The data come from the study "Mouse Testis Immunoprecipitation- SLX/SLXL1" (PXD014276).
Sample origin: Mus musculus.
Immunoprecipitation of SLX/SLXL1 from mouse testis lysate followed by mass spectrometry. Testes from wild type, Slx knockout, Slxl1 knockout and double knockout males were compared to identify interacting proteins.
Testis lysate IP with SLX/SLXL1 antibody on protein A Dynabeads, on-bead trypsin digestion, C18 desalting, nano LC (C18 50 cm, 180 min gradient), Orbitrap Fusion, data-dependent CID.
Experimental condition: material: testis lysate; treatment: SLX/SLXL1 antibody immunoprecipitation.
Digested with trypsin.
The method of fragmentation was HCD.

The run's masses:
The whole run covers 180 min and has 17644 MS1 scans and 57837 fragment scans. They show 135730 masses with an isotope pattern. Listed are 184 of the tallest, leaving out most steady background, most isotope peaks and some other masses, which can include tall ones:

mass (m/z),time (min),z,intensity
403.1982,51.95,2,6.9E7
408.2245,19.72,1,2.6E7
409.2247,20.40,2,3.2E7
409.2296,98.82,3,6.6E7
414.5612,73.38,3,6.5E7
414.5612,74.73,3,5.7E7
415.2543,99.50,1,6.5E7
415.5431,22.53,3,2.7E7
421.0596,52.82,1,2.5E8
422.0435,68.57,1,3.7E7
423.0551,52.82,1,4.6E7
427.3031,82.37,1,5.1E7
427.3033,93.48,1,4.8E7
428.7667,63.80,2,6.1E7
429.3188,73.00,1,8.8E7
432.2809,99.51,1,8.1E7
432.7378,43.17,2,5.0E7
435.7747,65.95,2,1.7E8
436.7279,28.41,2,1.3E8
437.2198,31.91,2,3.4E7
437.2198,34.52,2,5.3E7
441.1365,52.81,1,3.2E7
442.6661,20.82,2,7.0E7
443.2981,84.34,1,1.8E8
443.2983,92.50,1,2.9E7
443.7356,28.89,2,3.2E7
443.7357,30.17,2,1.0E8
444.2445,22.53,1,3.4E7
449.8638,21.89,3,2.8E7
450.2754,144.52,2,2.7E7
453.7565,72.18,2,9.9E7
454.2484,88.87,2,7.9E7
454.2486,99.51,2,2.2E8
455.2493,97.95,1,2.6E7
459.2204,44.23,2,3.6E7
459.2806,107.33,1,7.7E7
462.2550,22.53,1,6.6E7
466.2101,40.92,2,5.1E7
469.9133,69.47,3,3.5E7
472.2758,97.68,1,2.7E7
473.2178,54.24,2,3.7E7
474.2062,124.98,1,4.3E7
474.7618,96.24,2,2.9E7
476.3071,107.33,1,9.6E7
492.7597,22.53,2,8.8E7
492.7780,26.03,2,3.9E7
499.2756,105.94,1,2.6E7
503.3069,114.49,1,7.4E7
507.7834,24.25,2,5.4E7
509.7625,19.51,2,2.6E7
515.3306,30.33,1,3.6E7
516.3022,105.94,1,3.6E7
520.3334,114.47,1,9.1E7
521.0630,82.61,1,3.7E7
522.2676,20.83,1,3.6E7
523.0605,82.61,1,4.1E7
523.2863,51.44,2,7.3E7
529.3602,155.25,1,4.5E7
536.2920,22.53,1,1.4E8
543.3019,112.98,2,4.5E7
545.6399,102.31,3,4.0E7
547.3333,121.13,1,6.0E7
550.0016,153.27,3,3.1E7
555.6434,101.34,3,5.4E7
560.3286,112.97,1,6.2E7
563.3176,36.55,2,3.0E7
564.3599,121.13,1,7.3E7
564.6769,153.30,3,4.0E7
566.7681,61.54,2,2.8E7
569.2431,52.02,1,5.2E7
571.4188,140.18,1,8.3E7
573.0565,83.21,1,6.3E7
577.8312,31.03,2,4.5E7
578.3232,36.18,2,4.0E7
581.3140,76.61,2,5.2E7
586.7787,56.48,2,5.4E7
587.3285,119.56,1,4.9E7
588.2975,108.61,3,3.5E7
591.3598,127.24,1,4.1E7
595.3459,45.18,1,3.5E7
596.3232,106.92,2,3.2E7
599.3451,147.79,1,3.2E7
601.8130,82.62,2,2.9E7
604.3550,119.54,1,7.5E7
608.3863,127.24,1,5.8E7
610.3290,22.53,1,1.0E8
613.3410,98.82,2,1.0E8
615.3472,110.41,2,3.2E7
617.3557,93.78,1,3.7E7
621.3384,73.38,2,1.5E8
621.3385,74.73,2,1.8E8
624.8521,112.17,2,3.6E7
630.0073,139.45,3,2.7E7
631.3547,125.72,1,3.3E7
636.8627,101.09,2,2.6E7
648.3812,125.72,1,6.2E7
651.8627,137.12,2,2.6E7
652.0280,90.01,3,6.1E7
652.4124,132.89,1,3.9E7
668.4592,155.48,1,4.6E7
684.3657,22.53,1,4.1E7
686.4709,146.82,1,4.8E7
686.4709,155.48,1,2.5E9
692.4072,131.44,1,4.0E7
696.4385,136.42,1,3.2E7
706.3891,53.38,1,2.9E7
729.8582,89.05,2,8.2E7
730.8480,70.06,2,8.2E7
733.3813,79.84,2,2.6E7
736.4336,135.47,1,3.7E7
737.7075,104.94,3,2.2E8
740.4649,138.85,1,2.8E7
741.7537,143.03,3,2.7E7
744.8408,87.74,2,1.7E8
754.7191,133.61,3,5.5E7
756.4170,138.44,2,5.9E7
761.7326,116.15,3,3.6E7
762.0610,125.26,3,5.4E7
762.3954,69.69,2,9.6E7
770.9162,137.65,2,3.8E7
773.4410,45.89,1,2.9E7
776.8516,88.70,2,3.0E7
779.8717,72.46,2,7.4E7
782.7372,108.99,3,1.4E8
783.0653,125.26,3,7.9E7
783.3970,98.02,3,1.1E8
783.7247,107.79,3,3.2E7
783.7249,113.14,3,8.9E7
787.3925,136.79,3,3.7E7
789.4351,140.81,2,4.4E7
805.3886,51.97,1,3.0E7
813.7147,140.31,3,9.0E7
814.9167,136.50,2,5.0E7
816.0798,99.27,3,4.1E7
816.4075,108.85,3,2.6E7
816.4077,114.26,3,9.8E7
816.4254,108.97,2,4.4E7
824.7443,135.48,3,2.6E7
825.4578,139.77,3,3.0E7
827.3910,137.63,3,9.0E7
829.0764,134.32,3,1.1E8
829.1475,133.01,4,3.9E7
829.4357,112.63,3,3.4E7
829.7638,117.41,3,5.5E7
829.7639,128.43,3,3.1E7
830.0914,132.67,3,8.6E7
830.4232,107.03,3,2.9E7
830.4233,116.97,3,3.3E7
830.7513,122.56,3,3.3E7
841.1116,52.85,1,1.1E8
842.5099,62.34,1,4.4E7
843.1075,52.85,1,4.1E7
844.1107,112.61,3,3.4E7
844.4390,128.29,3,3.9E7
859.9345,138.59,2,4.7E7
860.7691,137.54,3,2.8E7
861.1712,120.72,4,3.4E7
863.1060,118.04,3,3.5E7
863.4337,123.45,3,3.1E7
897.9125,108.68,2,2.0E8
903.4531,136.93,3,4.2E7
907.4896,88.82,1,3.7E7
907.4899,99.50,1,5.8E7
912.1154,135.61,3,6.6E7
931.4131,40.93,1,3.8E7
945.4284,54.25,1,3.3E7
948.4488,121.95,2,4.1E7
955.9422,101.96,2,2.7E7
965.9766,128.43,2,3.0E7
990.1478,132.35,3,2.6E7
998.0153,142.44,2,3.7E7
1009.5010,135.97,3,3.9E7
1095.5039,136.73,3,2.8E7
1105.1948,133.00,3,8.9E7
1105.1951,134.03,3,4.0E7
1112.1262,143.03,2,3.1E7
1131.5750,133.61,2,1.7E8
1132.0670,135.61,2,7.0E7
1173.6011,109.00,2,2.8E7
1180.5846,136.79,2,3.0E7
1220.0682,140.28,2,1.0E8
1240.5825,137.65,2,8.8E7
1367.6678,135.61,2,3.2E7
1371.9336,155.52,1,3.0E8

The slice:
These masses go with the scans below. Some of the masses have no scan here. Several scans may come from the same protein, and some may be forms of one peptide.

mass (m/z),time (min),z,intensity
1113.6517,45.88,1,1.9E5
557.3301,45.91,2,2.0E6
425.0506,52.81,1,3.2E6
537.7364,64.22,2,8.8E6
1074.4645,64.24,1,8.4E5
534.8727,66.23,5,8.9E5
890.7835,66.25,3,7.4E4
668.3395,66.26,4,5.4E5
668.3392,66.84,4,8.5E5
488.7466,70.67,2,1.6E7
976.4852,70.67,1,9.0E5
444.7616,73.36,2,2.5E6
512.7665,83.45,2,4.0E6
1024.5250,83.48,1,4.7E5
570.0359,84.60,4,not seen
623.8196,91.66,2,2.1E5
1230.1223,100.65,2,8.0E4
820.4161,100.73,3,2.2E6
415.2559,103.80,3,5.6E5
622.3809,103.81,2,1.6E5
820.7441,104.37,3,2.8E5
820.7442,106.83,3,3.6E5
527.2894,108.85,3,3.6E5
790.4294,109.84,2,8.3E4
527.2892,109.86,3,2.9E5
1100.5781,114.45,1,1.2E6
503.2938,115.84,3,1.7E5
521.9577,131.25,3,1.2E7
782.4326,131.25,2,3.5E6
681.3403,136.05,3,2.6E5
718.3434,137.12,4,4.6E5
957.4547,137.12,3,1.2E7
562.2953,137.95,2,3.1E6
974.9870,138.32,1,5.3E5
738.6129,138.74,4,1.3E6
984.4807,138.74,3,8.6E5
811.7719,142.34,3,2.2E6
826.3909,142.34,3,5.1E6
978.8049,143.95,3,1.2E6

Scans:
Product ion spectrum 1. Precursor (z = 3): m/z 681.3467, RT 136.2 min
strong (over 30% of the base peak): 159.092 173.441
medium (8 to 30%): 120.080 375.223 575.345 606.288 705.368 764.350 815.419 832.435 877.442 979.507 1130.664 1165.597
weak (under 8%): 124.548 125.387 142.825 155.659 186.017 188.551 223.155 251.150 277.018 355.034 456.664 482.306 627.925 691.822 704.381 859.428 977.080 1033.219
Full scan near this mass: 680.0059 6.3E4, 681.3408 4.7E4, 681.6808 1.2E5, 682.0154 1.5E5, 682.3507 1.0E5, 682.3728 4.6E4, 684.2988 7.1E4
Ions assigned: 120.080 [immonium F], 159.092 [immonium W], 223.155 [a(2)], 251.150 [b(2)], 375.223 [y(3)], 575.345 [y(5)], 606.288 [b(5)], 704.381 [y(6)], 815.419 [y(7)-NH3], 832.435 [y(7)], 859.428 [b(8)-H2O], 877.442 [b(8)], 979.507 [y(8)], 1165.597 [y(9)]
Candidates:
#1 HIPEEVTAWFQETVLDK	99%
Source protein: Tudor domain-containing protein 6 (Tdrd6, P61407)

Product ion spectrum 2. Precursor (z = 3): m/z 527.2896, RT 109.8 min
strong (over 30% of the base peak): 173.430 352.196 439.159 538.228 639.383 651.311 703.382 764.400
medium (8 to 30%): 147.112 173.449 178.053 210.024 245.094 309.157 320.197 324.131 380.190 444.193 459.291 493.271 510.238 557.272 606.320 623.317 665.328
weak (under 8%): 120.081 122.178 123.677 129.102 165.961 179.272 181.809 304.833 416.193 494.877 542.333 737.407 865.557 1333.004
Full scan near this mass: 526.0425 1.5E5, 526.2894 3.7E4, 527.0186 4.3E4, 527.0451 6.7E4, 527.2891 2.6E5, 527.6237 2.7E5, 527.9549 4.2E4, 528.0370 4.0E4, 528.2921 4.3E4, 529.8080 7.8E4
Ions assigned: 129.102 [y(1)-H2O], 147.112 [y(1)], 245.094 [internal-PM(ox)], 320.197 [y(6)-CH4SO²⁺], 324.131 [b(3)], 352.196 [y(6)²⁺], 439.159 [b(4)], 444.193 [internal-PM(ox)QA], 459.291 [y(4)], 538.228 [b(5)], 542.333 [y(5)-CH4SO], 623.317 [a(6)], 639.383 [y(6)-CH4SO], 651.311 [b(6)], 703.382 [y(6)], 764.400 [b(7)], 865.557 [y(8)-CH4SO]
Candidates:
#1 DAHDVLLLPM(ox)QALK	99%
Source protein: Tudor domain-containing protein 6 (Tdrd6, P61407)

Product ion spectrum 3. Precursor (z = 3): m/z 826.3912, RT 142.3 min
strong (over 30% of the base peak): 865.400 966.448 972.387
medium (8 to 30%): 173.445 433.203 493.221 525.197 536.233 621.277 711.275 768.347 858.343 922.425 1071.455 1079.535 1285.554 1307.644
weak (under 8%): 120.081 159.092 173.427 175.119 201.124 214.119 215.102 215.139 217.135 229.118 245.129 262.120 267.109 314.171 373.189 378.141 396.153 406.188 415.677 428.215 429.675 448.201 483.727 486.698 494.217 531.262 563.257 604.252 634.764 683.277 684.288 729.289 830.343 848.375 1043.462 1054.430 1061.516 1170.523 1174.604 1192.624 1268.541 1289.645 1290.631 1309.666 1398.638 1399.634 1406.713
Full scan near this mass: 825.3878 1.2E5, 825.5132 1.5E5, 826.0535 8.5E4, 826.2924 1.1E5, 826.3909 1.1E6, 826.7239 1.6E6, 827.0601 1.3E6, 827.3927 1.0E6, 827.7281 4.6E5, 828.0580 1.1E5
Ions assigned: 120.081 [immonium F], 159.092 [immonium W], 175.119 [y(1)], 201.124 [internal-DL-CO], 214.119 [internal-NV], 215.102 [internal-VD], 215.139 [internal-LT], 217.135 [internal-PF-CO], 229.118 [internal-DL], 245.129 [internal-PF], 262.120 [internal-FN], 267.109 [b(2)], 314.171 [internal-VVD], 373.189 [internal-PFQ], 378.141 [b(3)-H2O], 396.153 [b(3)], 406.188 [y(3)], 428.215 [internal-NVVD], 429.675 [b(6)²⁺], 433.203 [y(7)²⁺], 448.201 [internal-WFN], 483.727 [y(8)²⁺], 486.698 [b(7)²⁺], 493.221 [y(4)], 525.197 [b(4)], 531.262 [y(9)-H2O²⁺], 536.233 [b(8)²⁺], 604.252 [y(5)-NH3], 621.277 [y(5)], 634.764 [b(10)-NH3²⁺], 683.277 [a(5)], 711.275 [b(5)], 768.347 [y(6)], 830.343 [a(6)], 848.375 [y(7)-NH3], 858.343 [b(6)], 865.400 [y(7)], 966.448 [y(8)], 972.387 [b(7)], 1043.462 [a(8)], 1054.430 [b(8)-NH3], 1061.516 [y(9)-H2O], 1071.455 [b(8)], 1079.535 [y(9)], 1170.523 [b(9)], 1174.604 [y(10)-H2O], 1192.624 [y(10)], 1285.554 [b(10)], 1307.644 [y(11)], 1398.638 [b(11)], 1399.634 [b(11) 13C], 1406.713 [y(12)]
Candidates:
#1 HEEEWFNVVDLLTPFQSAC(cam)R	99%
Source protein: Tudor domain-containing protein 6 (Tdrd6, P61407)

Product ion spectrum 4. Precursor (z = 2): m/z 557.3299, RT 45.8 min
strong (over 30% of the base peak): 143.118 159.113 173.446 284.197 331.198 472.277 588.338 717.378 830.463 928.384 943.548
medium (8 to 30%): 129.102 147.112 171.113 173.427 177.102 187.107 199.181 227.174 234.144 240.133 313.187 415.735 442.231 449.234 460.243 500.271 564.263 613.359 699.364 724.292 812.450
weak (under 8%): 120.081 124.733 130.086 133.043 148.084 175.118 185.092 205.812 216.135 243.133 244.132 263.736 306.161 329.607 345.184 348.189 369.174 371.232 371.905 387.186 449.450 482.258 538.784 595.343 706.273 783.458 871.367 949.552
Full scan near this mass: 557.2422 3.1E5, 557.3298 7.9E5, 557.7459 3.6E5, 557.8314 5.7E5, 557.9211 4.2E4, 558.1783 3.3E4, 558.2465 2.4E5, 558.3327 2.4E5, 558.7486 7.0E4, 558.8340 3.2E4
Ions assigned: 129.102 [y(1)-H2O], 130.086 [y(1)-NH3], 143.118 [a(2)], 147.112 [y(1)], 171.113 [b(2)], 185.092 [internal-PS], 199.181 [internal-II-CO], 216.135 [y(2)-H2O], 227.174 [internal-II], 234.144 [y(2)], 243.133 [internal-IE], 284.197 [b(3)], 313.187 [y(3)-H2O], 331.198 [y(3)], 369.174 [internal-EKE-H2O], 371.232 [internal-IEK], 387.186 [internal-EKE], 415.735 [y(7)²⁺], 442.231 [y(4)-H2O], 460.243 [y(4)], 472.277 [y(8)²⁺], 500.271 [internal-IEKE], 588.338 [y(5)], 699.364 [y(6)-H2O], 717.378 [y(6)], 783.458 [b(7)], 812.450 [y(7)-H2O], 830.463 [y(7)], 943.548 [y(8)]
Candidates:
#1 GIIIEKEPSK	99%
Source protein: Tudor domain-containing protein 6 (Tdrd6, P61407)

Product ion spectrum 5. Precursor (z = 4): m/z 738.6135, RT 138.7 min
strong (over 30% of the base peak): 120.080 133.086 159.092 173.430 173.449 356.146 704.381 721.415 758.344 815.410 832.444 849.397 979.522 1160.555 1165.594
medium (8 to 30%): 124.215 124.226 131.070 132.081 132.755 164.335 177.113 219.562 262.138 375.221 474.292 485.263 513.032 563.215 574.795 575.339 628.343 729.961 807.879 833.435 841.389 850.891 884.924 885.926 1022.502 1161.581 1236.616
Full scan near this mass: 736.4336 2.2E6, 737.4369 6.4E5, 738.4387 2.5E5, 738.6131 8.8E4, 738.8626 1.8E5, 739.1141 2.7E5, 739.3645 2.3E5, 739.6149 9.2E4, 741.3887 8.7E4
Compared with scan 1, the neutral mass is about 909.41 Da heavier. The peaks in common include that scan's y(3), y(5), y(6), y(7), y(8) and y(9). Moved by the same mass: scan 1's b(2) to 1160.555 (b(10) here).
Ions assigned: 120.080 [immonium F], 159.092 [immonium W], 262.138 [y(2)], 356.146 [internal-PEE], 375.221 [y(3)], 474.292 [y(4)], 485.263 [internal-IPHH], 563.215 [b(5)], 574.795 [y(9)-NH3²⁺], 575.339 [y(5)], 704.381 [y(6)], 758.344 [b(13)²⁺], 807.879 [b(14)²⁺], 815.410 [y(7)-NH3], 832.444 [y(7)], 849.397 [b(15)-H2O²⁺], 884.924 [b(16)-H2O²⁺], 979.522 [y(8)], 1160.555 [b(10)], 1165.594 [y(9)], 1236.616 [y(10)]
Candidates:
#1 C(cam)SLSDIPHHIPEEVTAWFQETVLDK	99%
Source protein: Tudor domain-containing protein 6 (Tdrd6, P61407)

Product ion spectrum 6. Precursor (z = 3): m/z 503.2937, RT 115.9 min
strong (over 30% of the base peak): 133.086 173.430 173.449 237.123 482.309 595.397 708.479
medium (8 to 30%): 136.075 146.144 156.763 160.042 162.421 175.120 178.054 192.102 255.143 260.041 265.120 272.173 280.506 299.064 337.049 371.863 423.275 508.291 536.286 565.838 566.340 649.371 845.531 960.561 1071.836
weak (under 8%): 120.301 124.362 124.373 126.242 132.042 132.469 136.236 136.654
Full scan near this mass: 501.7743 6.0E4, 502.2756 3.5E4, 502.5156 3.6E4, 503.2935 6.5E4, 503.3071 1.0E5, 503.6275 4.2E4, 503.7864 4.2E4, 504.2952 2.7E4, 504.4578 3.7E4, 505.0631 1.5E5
Ions assigned: 136.075 [immonium Y], 175.120 [y(1)], 237.123 [a(2)], 255.143 [y(2)-NH3], 265.120 [b(2)], 272.173 [y(2)], 423.275 [y(7)²⁺], 482.309 [y(4)], 565.838 [y(10)²⁺], 566.340 [y(10)²⁺ 13C], 595.397 [y(5)], 708.479 [y(6)], 845.531 [y(7)], 960.561 [y(8)]
Candidates:
#1 TYIAVDHLLPIPR	99%
Source protein: Tudor domain-containing protein 6 (Tdrd6, P61407)

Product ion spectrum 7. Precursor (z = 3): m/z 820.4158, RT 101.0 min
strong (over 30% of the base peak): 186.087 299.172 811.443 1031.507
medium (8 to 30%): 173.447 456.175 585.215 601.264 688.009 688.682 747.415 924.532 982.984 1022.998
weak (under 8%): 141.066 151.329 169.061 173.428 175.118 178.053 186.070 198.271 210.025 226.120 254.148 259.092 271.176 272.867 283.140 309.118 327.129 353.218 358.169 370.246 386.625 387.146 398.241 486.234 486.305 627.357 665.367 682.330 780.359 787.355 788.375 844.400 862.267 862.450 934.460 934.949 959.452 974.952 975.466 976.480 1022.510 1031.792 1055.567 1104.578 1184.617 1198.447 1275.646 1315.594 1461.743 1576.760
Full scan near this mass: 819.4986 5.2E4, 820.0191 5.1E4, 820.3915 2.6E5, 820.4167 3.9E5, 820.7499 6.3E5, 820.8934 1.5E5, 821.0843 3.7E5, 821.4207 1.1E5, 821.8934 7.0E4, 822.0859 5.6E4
Ions assigned: 169.061 [b(2)-NH3], 175.118 [y(1)], 186.087 [b(2)], 271.176 [a(3)], 299.172 [b(3)], 358.169 [internal-KND], 370.246 [a(4)], 398.241 [b(4)], 486.234 [internal-PPYQ], 486.305 [y(4)], 601.264 [internal-PPYQD], 747.415 [y(7)], 844.400 [y(16)-NH3²⁺], 862.450 [y(8)], 934.460 [y(17)²⁺], 959.452 [y(9)-NH3], 976.480 [y(9)], 982.984 [y(18)²⁺], 1022.510 [y(19)-H2O²⁺], 1022.998 [y(19)-NH3²⁺], 1031.507 [y(19)²⁺], 1104.578 [y(10)], 1275.646 [y(12)], 1461.743 [y(14)], 1576.760 [y(15)]
Candidates:
#1 ANLVPPYQDSVGNKNDGGFPLTR	99%
Source protein: Tudor domain-containing protein 6 (Tdrd6, P61407)

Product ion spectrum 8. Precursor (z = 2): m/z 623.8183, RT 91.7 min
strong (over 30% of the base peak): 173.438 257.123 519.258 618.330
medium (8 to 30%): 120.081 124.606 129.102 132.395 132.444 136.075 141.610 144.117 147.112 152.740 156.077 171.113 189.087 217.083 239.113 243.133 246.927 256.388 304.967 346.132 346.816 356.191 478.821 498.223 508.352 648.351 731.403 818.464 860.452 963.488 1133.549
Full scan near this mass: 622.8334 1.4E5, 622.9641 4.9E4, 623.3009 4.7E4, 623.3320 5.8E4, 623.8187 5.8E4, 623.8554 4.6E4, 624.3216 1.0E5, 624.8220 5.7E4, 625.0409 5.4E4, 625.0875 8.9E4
Ions assigned: 136.075 [immonium Y], 156.077 [y(1)], 171.113 [b(2)], 189.087 [internal-SE-CO], 217.083 [internal-SE], 239.113 [y(2)-H2O], 243.133 [internal-EL], 257.123 [y(2)], 356.191 [y(3)], 498.223 [b(5)-H2O], 519.258 [y(4)], 618.330 [y(5)], 731.403 [y(6)], 860.452 [y(7)], 1133.549 [y(10)]
Candidates:
#1 IGSEELVYVTH	99%
Source protein: Tudor domain-containing protein 6 (Tdrd6, P61407)

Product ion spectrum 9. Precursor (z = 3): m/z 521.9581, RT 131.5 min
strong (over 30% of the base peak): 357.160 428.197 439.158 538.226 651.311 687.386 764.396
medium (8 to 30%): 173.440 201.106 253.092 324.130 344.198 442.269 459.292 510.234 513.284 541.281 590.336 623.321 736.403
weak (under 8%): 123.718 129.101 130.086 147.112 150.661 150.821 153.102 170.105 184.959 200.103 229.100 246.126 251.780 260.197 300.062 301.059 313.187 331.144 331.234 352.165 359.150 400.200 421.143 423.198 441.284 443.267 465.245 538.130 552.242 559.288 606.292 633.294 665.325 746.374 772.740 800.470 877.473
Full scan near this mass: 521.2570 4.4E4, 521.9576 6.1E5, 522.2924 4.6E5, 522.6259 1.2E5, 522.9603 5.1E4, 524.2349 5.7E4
Against scan 2, this peptide measures about 15.99 Da lighter. Recurring here: that scan's b(3), b(4), b(5), b(6), b(7), y(1) and y(4). Shifted by that mass, divided by the ion's charge: that scan's y(6) to 687.386, y(6)²⁺ to 344.198.
Ions assigned: 129.101 [y(1)-H2O], 130.086 [y(1)-NH3], 147.112 [y(1)], 200.103 [internal-QA], 201.106 [internal-PM-CO], 229.100 [internal-PM], 253.092 [internal-HD], 260.197 [y(2)], 313.187 [internal-QAL], 324.130 [b(3)], 331.144 [internal-MQA], 331.234 [y(3)], 344.198 [y(6)²⁺], 352.165 [internal-HDV], 357.160 [internal-PMQ], 421.143 [b(4)-H2O], 423.198 [internal-AHDV], 428.197 [internal-PMQA], 439.158 [b(4)], 441.284 [y(4)-H2O], 442.269 [y(4)-NH3], 459.292 [y(4)], 465.245 [internal-HDVL], 510.234 [a(5)], 538.226 [b(5)], 541.281 [internal-PMQAL], 590.336 [y(5)], 633.294 [b(6)-H2O], 651.311 [b(6)], 687.386 [y(6)], 736.403 [a(7)], 764.396 [b(7)], 800.470 [y(7)], 877.473 [b(8)]
Candidates:
#1 DAHDVLLLPMQALK	99%
Source protein: Tudor domain-containing protein 6 (Tdrd6, P61407)

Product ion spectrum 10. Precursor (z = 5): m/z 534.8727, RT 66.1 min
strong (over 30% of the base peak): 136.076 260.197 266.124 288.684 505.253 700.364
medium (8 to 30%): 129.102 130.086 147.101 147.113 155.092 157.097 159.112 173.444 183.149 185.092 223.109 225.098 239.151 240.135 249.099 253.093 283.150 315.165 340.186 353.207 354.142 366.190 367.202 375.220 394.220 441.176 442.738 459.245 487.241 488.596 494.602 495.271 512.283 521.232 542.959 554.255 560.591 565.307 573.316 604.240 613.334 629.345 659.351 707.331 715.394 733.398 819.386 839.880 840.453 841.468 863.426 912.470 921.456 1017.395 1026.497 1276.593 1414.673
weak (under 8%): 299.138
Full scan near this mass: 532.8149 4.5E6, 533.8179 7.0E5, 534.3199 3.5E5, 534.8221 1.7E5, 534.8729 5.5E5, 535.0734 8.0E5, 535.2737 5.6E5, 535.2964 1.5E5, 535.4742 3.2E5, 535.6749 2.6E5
Ions assigned: 129.102 [y(1)-H2O], 130.086 [y(1)-NH3], 136.076 [immonium Y], 147.113 [y(1)], 157.097 [internal-PS-CO], 185.092 [internal-PS], 225.098 [internal-HS], 249.099 [b(2)-NH3], 253.093 [internal-HD], 260.197 [y(2)], 266.124 [b(2)], 315.165 [internal-SVQ], 340.186 [internal-PLE], 354.142 [internal-THD], 367.202 [b(6)²⁺], 375.220 [y(3)], 394.220 [b(3)], 441.176 [internal-STHD], 459.245 [b(8)²⁺], 494.602 [b(13)³⁺], 512.283 [y(4)], 613.334 [y(5)], 629.345 [b(11)²⁺], 700.364 [y(6)], 707.331 [y(11)²⁺], 715.394 [b(6)-H2O], 733.398 [b(6)], 819.386 [y(13)-NH3²⁺], 863.426 [y(7)], 1026.497 [y(8)], 1276.593 [y(10)]
Candidates:
#1 HQKPLEPSVQLHSYYYSTHDLK	99%
Source protein: Tudor domain-containing protein 6 (Tdrd6, P61407)

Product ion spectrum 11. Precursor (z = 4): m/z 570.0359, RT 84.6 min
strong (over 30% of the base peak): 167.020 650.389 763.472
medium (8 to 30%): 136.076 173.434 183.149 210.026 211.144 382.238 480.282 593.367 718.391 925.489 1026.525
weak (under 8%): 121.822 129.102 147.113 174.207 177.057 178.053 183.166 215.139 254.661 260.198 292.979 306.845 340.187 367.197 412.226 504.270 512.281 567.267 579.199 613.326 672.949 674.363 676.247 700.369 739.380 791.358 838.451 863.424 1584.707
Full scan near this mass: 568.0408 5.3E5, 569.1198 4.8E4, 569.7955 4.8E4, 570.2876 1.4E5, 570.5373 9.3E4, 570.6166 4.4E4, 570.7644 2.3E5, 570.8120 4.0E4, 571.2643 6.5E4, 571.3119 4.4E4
Against scan 10, the neutral mass is about 393.21 Da lighter. The peaks in common include scan 10's y(1), y(2), y(4), y(5), y(6) and y(7). Moved by the same mass: that scan's b(6) to 340.187 (b(3) here).
Ions assigned: 129.102 [y(1)-H2O], 136.076 [immonium Y], 147.113 [y(1)], 183.149 [a(2)], 211.144 [b(2)], 260.198 [y(2)], 340.187 [b(3)], 512.281 [y(4)], 613.326 [y(5)], 700.369 [y(6)], 863.424 [y(7)]
Candidates:
#1 PLEPSVQLHSYYYSTHDLK	90%
Source protein: Tudor domain-containing protein 6 (Tdrd6, P61407)

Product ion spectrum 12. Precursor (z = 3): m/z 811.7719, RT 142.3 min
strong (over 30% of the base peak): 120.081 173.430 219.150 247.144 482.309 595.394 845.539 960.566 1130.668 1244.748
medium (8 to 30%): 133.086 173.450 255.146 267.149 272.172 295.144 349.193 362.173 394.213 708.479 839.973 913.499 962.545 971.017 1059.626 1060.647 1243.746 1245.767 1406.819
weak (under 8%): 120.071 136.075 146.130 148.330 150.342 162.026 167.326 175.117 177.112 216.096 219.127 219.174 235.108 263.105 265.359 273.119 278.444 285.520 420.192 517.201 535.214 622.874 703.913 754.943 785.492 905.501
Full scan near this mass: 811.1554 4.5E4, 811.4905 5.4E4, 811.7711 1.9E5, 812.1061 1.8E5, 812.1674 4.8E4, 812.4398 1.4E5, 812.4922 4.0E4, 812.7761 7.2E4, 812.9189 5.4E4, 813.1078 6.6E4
Against scan 6, the neutral mass is about 925.43 Da heavier. Recurring here: scan 6's y(1), y(2), y(4), y(5), y(6), y(7) and y(8).
Ions assigned: 120.081 [immonium F], 136.075 [immonium Y], 175.117 [y(1)], 219.150 [a(2)], 235.108 [internal-DF-CO], 247.144 [b(2)], 255.146 [y(2)-NH3], 263.105 [internal-DF], 267.149 [internal-FF-CO], 272.172 [y(2)], 273.119 [internal-GNT], 295.144 [internal-FF], 362.173 [internal-FVD], 394.213 [b(3)], 482.309 [y(4)], 595.394 [y(5)], 703.913 [y(12)²⁺], 708.479 [y(6)], 839.973 [y(15)²⁺], 845.539 [y(7)], 913.499 [y(16)²⁺], 960.566 [y(8)], 971.017 [y(17)²⁺], 1059.626 [y(9)], 1130.668 [y(10)], 1243.746 [y(11)], 1244.748 [y(11) 13C], 1406.819 [y(12)]
Candidates:
#1 VFFVDFGNTYIAVDHLLPIPR	99%
Source protein: Tudor domain-containing protein 6 (Tdrd6, P61407)

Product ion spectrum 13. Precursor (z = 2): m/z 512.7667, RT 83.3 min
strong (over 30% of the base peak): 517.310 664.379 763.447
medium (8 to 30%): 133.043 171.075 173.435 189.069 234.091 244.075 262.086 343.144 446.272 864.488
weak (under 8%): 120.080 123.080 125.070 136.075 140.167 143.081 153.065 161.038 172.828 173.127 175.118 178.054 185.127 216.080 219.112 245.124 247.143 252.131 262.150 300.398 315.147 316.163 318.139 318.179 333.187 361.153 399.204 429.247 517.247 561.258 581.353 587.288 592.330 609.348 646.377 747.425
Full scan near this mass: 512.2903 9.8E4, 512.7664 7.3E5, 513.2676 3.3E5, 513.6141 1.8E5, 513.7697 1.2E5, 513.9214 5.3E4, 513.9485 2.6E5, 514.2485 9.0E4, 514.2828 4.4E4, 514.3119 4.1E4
Ions assigned: 120.080 [immonium F], 133.043 [a(1)], 175.118 [y(1)], 185.127 [internal-AL], 219.112 [internal-FA], 234.091 [a(2)], 244.075 [b(2)-H2O], 245.124 [y(2)-NH3], 247.143 [internal-VF], 262.086 [b(2)], 262.150 [y(2)], 316.163 [y(3)-NH3], 318.179 [internal-VFA], 333.187 [y(3)], 343.144 [b(3)-H2O], 361.153 [b(3)], 429.247 [y(4)-NH3], 446.272 [y(4)], 517.310 [y(5)], 561.258 [b(5)-H2O], 646.377 [y(6)-H2O], 664.379 [y(6)], 763.447 [y(7)], 864.488 [y(8)]
Candidates:
#1 C(cam)TVFALASR	99%
Source protein: Tudor domain-containing protein 6 (Tdrd6, P61407)

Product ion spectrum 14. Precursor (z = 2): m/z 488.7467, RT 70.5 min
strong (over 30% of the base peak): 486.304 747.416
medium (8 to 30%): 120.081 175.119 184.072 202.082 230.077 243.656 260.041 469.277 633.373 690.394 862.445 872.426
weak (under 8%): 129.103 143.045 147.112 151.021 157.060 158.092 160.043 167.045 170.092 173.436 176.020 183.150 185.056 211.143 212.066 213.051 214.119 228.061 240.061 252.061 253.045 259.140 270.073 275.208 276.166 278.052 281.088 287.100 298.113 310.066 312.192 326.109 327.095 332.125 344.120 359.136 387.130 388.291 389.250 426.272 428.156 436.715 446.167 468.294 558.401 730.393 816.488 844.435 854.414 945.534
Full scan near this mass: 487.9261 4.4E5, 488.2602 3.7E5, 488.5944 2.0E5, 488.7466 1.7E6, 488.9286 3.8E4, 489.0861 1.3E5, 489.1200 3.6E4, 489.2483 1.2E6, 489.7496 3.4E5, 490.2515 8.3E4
Against scan 7, this peptide measures about 1482.75 Da lighter. Recurring here: scan 7's y(1), y(4), y(7) and y(8).
Ions assigned: 120.081 [immonium F], 158.092 [y(1)-NH3], 175.119 [y(1)], 183.150 [internal-PL-CO], 202.082 [a(2)], 211.143 [internal-PL], 212.066 [b(2)-H2O], 213.051 [b(2)-NH3], 230.077 [b(2)], 243.656 [y(4)²⁺], 259.140 [y(2)-NH3], 270.073 [b(3)-NH3], 276.166 [y(2)], 287.100 [b(3)], 312.192 [internal-PLT], 326.109 [b(4)-H2O], 327.095 [b(4)-NH3], 344.120 [b(4)], 389.250 [y(3)], 468.294 [y(4)-H2O], 469.277 [y(4)-NH3], 486.304 [y(4)], 633.373 [y(5)], 690.394 [y(6)], 730.393 [y(7)-NH3], 747.416 [y(7)], 844.435 [y(8)-H2O], 862.445 [y(8)]
Candidates:
#1 NDGGFPLTR	99%
Source protein: Tudor domain-containing protein 6 (Tdrd6, P61407)

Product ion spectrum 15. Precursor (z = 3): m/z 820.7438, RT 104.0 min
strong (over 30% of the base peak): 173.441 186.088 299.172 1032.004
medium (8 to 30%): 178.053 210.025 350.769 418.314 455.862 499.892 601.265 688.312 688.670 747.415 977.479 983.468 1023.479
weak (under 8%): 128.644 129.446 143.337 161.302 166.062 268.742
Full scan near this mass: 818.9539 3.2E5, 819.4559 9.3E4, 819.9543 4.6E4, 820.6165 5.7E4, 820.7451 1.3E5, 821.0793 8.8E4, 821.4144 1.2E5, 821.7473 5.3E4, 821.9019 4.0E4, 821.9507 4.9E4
Relative to scan 7, this peptide measures about 0.98 Da heavier. Recurring here: scan 7's b(2), b(3) and y(7). Moved by the same mass, divided by the ion's charge: that scan's y(9) to 977.479, y(18)²⁺ to 983.468, y(19)²⁺ to 1032.004.
Ions assigned: 186.088 [b(2)], 299.172 [b(3)], 601.265 [internal-PPYQD], 747.415 [y(7)], 977.479 [y(9)], 983.468 [y(18)²⁺], 1023.479 [y(19)-NH3²⁺], 1032.004 [y(19)²⁺]
Candidates:
#1 ANLVPPYQDSVGNKN(deam)DGGFPLTR	70%
#2 ANLVPPYQDSVGN(deam)KNDGGFPLTR	10%
#3 anything else	20%
Source protein: Tudor domain-containing protein 6 (Tdrd6, P61407)

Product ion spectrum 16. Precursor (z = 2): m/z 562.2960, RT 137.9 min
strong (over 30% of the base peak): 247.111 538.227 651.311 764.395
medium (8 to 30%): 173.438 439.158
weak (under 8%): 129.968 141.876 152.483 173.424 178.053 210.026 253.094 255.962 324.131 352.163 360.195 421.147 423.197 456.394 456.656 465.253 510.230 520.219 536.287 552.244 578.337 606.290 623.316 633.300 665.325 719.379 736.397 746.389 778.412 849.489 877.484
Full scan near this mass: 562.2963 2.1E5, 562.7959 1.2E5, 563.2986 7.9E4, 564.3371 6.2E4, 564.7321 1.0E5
Relative to scan 9, this peptide measures about 440.28 Da lighter. The peaks in common include that scan's b(3), b(4), b(5), b(6), b(7) and b(8). Shifted by that mass: scan 9's y(6) to 247.111 (y(2) here), y(7) to 360.195 (y(3) here).
Ions assigned: 247.111 [y(2)], 253.094 [internal-HD], 324.131 [b(3)], 352.163 [internal-HDV], 360.195 [y(3)], 421.147 [b(4)-H2O], 423.197 [internal-AHDV], 439.158 [b(4)], 510.230 [a(5)], 520.219 [b(5)-H2O], 538.227 [b(5)], 623.316 [a(6)], 633.300 [b(6)-H2O], 651.311 [b(6)], 736.397 [a(7)], 746.389 [b(7)-H2O], 764.395 [b(7)], 849.489 [a(8)], 877.484 [b(8)]
Candidates:
#1 DAHDVLLLPM	99%
Source protein: Tudor domain-containing protein 6 (Tdrd6, P61407)

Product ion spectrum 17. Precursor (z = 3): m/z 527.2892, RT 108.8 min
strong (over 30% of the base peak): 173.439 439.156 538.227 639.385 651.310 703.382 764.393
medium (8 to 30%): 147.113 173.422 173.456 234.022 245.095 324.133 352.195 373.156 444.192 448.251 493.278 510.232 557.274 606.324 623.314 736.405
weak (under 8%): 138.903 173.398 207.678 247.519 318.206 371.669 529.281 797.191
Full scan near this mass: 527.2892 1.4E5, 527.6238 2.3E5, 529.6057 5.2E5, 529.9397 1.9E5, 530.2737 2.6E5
The same precursor as scan 2. The peaks in common include that scan's b(3), b(4), b(5), b(6), b(7), y(1), y(6) and y(6)²⁺.
Ions assigned: 147.113 [y(1)], 245.095 [internal-PM(ox)], 324.133 [b(3)], 352.195 [y(6)²⁺], 373.156 [internal-PM(ox)Q], 439.156 [b(4)], 444.192 [internal-PM(ox)QA], 510.232 [a(5)], 538.227 [b(5)], 557.274 [internal-PM(ox)QAL], 606.324 [y(5)], 623.314 [a(6)], 639.385 [y(6)-CH4SO], 651.310 [b(6)], 703.382 [y(6)], 764.393 [b(7)]
Candidates:
#1 DAHDVLLLPM(ox)QALK	99%
Source protein: Tudor domain-containing protein 6 (Tdrd6, P61407)

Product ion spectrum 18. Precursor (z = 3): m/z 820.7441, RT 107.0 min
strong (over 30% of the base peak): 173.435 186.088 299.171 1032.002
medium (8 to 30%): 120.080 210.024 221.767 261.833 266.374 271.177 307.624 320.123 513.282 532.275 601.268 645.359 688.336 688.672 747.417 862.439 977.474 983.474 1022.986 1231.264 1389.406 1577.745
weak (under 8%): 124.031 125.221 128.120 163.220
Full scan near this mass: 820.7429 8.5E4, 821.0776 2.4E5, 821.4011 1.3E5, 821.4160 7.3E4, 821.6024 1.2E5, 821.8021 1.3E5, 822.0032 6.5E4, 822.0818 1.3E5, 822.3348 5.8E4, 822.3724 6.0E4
Relative to scan 7, this peptide measures about 0.98 Da heavier. The peaks in common include scan 7's b(2), b(3), y(7) and y(8). Shifted by that mass, divided by the ion's charge: that scan's y(9) to 977.474, y(15) to 1577.745, y(18)²⁺ to 983.474, y(19)²⁺ to 1032.002.
Ions assigned: 120.080 [immonium F], 186.088 [b(2)], 271.177 [a(3)], 299.171 [b(3)], 747.417 [y(7)], 862.439 [y(8)], 977.474 [y(9)], 983.474 [y(18)²⁺], 1022.986 [y(19)-H2O²⁺], 1032.002 [y(19)²⁺], 1577.745 [y(15)]
Candidates:
#1 ANLVPPYQDSVGNKN(deam)DGGFPLTR	85%
#2 anything else	15%
Source protein: Tudor domain-containing protein 6 (Tdrd6, P61407)

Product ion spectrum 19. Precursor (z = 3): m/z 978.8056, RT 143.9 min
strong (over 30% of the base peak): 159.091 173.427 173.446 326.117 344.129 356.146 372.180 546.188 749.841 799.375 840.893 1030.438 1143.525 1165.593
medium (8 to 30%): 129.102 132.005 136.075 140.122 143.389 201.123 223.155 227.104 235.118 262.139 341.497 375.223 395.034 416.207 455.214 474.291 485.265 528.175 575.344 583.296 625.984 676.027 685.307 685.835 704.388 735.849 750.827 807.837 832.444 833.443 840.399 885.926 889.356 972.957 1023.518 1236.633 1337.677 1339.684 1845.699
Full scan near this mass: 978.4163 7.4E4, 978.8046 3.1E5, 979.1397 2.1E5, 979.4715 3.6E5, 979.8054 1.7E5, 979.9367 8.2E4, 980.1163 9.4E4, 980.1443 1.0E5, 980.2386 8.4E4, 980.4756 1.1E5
Compared with scan 5, the neutral mass is about 17.03 Da lighter. Recurring here: that scan's y(2), y(3), y(4), y(5), y(6), y(7), y(9) and y(10). Shifted by that mass, divided by the ion's charge: scan 5's b(5) to 546.188, b(10) to 1143.525, b(13)²⁺ to 749.841, b(14)²⁺ to 799.375.
Ions assigned: 129.102 [y(1)-H2O], 159.091 [immonium W], 201.123 [internal-SL], 227.104 [internal-PE], 235.118 [internal-PH], 262.139 [y(2)], 326.117 [b(3)-H2O], 344.129 [b(3)], 356.146 [internal-PEE], 372.180 [internal-PHH], 375.223 [y(3)], 455.214 [internal-PEEV], 474.291 [y(4)], 485.265 [internal-IPHH], 528.175 [b(5)-H2O], 546.188 [b(5)], 575.344 [y(5)], 583.296 [y(9)²⁺], 685.307 [b(12)²⁺], 704.388 [y(6)], 749.841 [b(13)²⁺], 799.375 [b(14)²⁺], 832.444 [y(7)], 840.893 [b(15)-H2O²⁺], 1030.438 [b(9)], 1143.525 [b(10)], 1165.593 [y(9)], 1236.633 [y(10)], 1337.677 [y(11)]
Candidates:
#1 C(pyrocam)SLSDIPHHIPEEVTAWFQETVLDK	70%
#2 anything else	30%
Source protein: Tudor domain-containing protein 6 (Tdrd6, P61407), if the peptide is right

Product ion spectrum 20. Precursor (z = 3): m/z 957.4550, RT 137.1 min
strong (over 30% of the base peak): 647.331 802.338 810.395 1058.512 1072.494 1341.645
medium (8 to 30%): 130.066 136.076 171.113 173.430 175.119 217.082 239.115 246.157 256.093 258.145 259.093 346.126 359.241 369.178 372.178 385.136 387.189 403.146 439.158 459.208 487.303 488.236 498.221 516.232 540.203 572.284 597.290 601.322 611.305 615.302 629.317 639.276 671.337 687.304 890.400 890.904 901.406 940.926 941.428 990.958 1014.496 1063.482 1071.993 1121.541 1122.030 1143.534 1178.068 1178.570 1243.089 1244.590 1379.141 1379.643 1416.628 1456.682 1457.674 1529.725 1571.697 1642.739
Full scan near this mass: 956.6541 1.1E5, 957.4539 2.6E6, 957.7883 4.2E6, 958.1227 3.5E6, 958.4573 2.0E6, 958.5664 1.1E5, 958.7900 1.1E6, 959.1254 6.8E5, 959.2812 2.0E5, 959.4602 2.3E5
Ions assigned: 136.076 [immonium Y], 171.113 [b(2)], 175.119 [y(1)], 217.082 [internal-SE], 239.115 [internal-TH], 246.157 [y(2)], 258.145 [b(3)], 259.093 [internal-EE], 346.126 [internal-SEE], 359.241 [y(3)], 369.178 [b(4)-H2O], 372.178 [internal-EEL], 387.189 [b(4)], 403.146 [internal-GSEE], 439.158 [internal-HADD], 459.208 [internal-SEEL], 487.303 [y(4)], 488.236 [a(5)], 498.221 [b(5)-H2O], 516.232 [b(5)], 601.322 [a(6)], 611.305 [b(6)-H2O], 629.317 [b(6)], 647.331 [y(5)], 810.395 [y(6)], 890.400 [y(14)²⁺], 890.904 [y(14)²⁺ 13C], 940.926 [y(15)²⁺], 941.428 [y(15)²⁺ 13C], 1058.512 [y(8)], 1063.482 [y(17)-NH3²⁺], 1071.993 [y(17)²⁺], 1072.494 [y(17)²⁺ 13C], 1178.068 [y(19)²⁺], 1178.570 [y(19)²⁺ 13C], 1244.590 [y(9)], 1341.645 [y(10)], 1379.141 [y(23)²⁺], 1379.643 [y(23)²⁺ 13C], 1456.682 [y(11)], 1457.674 [y(11) 13C], 1529.725 [b(14)], 1571.697 [y(12)], 1642.739 [y(13)]
Candidates:
#1 IGSEELVYVTHADDPWTFYC(cam)QLAR	99%
Source protein: Tudor domain-containing protein 6 (Tdrd6, P61407)

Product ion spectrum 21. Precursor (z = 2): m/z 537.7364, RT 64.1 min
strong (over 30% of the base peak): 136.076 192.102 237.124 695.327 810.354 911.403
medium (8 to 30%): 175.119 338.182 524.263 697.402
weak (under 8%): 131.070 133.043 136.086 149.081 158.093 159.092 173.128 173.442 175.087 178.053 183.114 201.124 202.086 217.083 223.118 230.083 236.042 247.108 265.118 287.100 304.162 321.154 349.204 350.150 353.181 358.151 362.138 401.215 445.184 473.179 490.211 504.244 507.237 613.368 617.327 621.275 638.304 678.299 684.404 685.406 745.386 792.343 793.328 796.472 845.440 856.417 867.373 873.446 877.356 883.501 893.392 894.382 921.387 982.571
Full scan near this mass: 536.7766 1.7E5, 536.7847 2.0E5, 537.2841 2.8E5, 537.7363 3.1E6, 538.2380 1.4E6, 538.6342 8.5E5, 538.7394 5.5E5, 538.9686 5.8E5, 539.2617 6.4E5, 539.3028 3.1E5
Ions assigned: 136.076 [immonium Y], 158.093 [y(1)-NH3], 159.092 [immonium W], 175.119 [y(1)], 217.083 [internal-TD], 237.124 [a(2)], 247.108 [b(2)-H2O], 265.118 [b(2)], 287.100 [internal-DGN], 321.154 [y(2)-NH3], 338.182 [y(2)], 350.150 [internal-WY], 358.151 [internal-GNW], 362.138 [b(3)-H2O], 473.179 [internal-DGNW], 507.237 [y(3)-NH3], 524.263 [y(3)], 621.275 [y(4)-NH3], 638.304 [y(4)], 678.299 [y(5)-NH3], 695.327 [y(5)], 792.343 [y(6)-H2O], 793.328 [y(6)-NH3], 810.354 [y(6)], 893.392 [y(7)-H2O], 894.382 [y(7)-NH3], 911.403 [y(7)]
Candidates:
#1 YTDGNWYR	99%
Source protein: Tudor domain-containing protein 6 (Tdrd6, P61407)

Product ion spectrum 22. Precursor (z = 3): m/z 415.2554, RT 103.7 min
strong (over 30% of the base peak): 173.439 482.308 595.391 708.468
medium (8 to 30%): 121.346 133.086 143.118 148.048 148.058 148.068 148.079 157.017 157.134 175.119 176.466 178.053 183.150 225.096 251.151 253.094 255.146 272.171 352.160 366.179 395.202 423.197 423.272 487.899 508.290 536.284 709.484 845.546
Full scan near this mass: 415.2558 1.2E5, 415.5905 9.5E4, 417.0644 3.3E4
Relative to scan 6, this peptide measures about 264.11 Da lighter. Shared peaks include that scan's y(1), y(2), y(4), y(5), y(6) and y(7)²⁺.
Ions assigned: 157.134 [a(2)], 175.119 [y(1)], 225.096 [internal-DH-CO], 251.151 [internal-HL], 253.094 [internal-DH], 255.146 [y(2)-NH3], 272.171 [y(2)], 352.160 [internal-VDH], 366.179 [internal-DHL], 423.197 [internal-AVDH], 423.272 [y(7)²⁺], 482.308 [y(4)], 508.290 [a(5)], 536.284 [b(5)], 595.391 [y(5)], 708.468 [y(6)]
Candidates:
#1 IAVDHLLPIPR	99%
Source protein: Tudor domain-containing protein 6 (Tdrd6, P61407)

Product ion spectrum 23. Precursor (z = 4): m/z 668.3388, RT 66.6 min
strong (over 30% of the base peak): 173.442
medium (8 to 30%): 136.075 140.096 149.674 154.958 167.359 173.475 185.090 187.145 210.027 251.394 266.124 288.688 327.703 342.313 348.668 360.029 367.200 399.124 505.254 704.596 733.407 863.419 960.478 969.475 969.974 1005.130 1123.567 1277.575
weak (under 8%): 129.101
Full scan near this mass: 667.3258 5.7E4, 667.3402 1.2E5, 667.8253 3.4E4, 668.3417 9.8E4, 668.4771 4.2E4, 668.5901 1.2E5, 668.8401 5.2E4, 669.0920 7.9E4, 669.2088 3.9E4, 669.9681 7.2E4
Same neutral mass as scan 10, in a different charge state. The peaks in common include scan 10's b(2), b(6), b(6)²⁺ and y(7).
Ions assigned: 129.101 [y(1)-H2O], 136.075 [immonium Y], 266.124 [b(2)], 367.200 [b(6)²⁺], 733.407 [b(6)], 863.419 [y(7)], 960.478 [y(16)-H2O²⁺], 969.475 [y(16)²⁺], 969.974 [y(16)²⁺ 13C]
Candidates:
#1 HQKPLEPSVQLHSYYYSTHDLK	60%
#2 anything else	40%
Source protein: Tudor domain-containing protein 6 (Tdrd6, P61407), if the peptide is right

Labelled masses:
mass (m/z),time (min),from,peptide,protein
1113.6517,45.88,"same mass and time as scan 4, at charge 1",GIIIEKEPSK,Tdrd6
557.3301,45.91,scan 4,GIIIEKEPSK,Tdrd6
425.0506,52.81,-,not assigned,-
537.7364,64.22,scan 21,YTDGNWYR,Tdrd6
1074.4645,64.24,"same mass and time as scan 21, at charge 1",YTDGNWYR,Tdrd6
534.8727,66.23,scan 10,HQKPLEPSVQLHSYYYSTHDLK,Tdrd6
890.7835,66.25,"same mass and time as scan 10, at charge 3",HQKPLEPSVQLHSYYYSTHDLK,Tdrd6
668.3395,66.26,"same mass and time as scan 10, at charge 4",HQKPLEPSVQLHSYYYSTHDLK,Tdrd6
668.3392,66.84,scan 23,HQKPLEPSVQLHSYYYSTHDLK (uncertain),"Tdrd6, if the peptide is right"
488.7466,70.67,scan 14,NDGGFPLTR,Tdrd6
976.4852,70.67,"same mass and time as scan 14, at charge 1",NDGGFPLTR,Tdrd6
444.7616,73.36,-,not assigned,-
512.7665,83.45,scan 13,C(cam)TVFALASR,Tdrd6
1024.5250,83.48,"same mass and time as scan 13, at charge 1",C(cam)TVFALASR,Tdrd6
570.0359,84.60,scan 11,PLEPSVQLHSYYYSTHDLK,Tdrd6
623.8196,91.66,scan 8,IGSEELVYVTH,Tdrd6
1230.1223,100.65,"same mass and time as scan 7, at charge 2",ANLVPPYQDSVGNKNDGGFPLTR,Tdrd6
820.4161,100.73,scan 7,ANLVPPYQDSVGNKNDGGFPLTR,Tdrd6
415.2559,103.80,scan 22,IAVDHLLPIPR,Tdrd6
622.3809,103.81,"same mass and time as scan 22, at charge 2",IAVDHLLPIPR,Tdrd6
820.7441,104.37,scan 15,ANLVPPYQDSVGNKN(deam)DGGFPLTR (site uncertain),Tdrd6
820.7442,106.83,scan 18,ANLVPPYQDSVGNKN(deam)DGGFPLTR,Tdrd6
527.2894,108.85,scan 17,DAHDVLLLPM(ox)QALK,Tdrd6
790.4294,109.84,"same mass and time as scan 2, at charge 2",DAHDVLLLPM(ox)QALK,Tdrd6
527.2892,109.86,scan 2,DAHDVLLLPM(ox)QALK,Tdrd6
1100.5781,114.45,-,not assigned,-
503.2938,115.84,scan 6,TYIAVDHLLPIPR,Tdrd6
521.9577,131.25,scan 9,DAHDVLLLPMQALK,Tdrd6
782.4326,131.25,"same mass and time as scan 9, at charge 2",DAHDVLLLPMQALK,Tdrd6
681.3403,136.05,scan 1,HIPEEVTAWFQETVLDK,Tdrd6
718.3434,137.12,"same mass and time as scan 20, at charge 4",IGSEELVYVTHADDPWTFYC(cam)QLAR,Tdrd6
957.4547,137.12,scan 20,IGSEELVYVTHADDPWTFYC(cam)QLAR,Tdrd6
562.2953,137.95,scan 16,DAHDVLLLPM,Tdrd6
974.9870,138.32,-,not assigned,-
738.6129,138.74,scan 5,C(cam)SLSDIPHHIPEEVTAWFQETVLDK,Tdrd6
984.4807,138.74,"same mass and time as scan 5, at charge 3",C(cam)SLSDIPHHIPEEVTAWFQETVLDK,Tdrd6
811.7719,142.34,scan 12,VFFVDFGNTYIAVDHLLPIPR,Tdrd6
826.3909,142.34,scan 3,HEEEWFNVVDLLTPFQSAC(cam)R,Tdrd6
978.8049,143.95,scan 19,C(pyrocam)SLSDIPHHIPEEVTAWFQETVLDK (uncertain),"Tdrd6, if the peptide is right"

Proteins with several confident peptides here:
- Scans 1, 2, 3, 4, 5, 6, 7, 8, 9, 10, 11, 12, 13, 14, 15, 16, 17, 18, 20, 21 and 22: 17 peptides of Tudor domain-containing protein 6 (Tdrd6, P61407). These scans cover residues 926-954, 967-1012, 1049-1126 and 1239-1261 of its 2134 residues. Scans 19 and 23 may belong here too.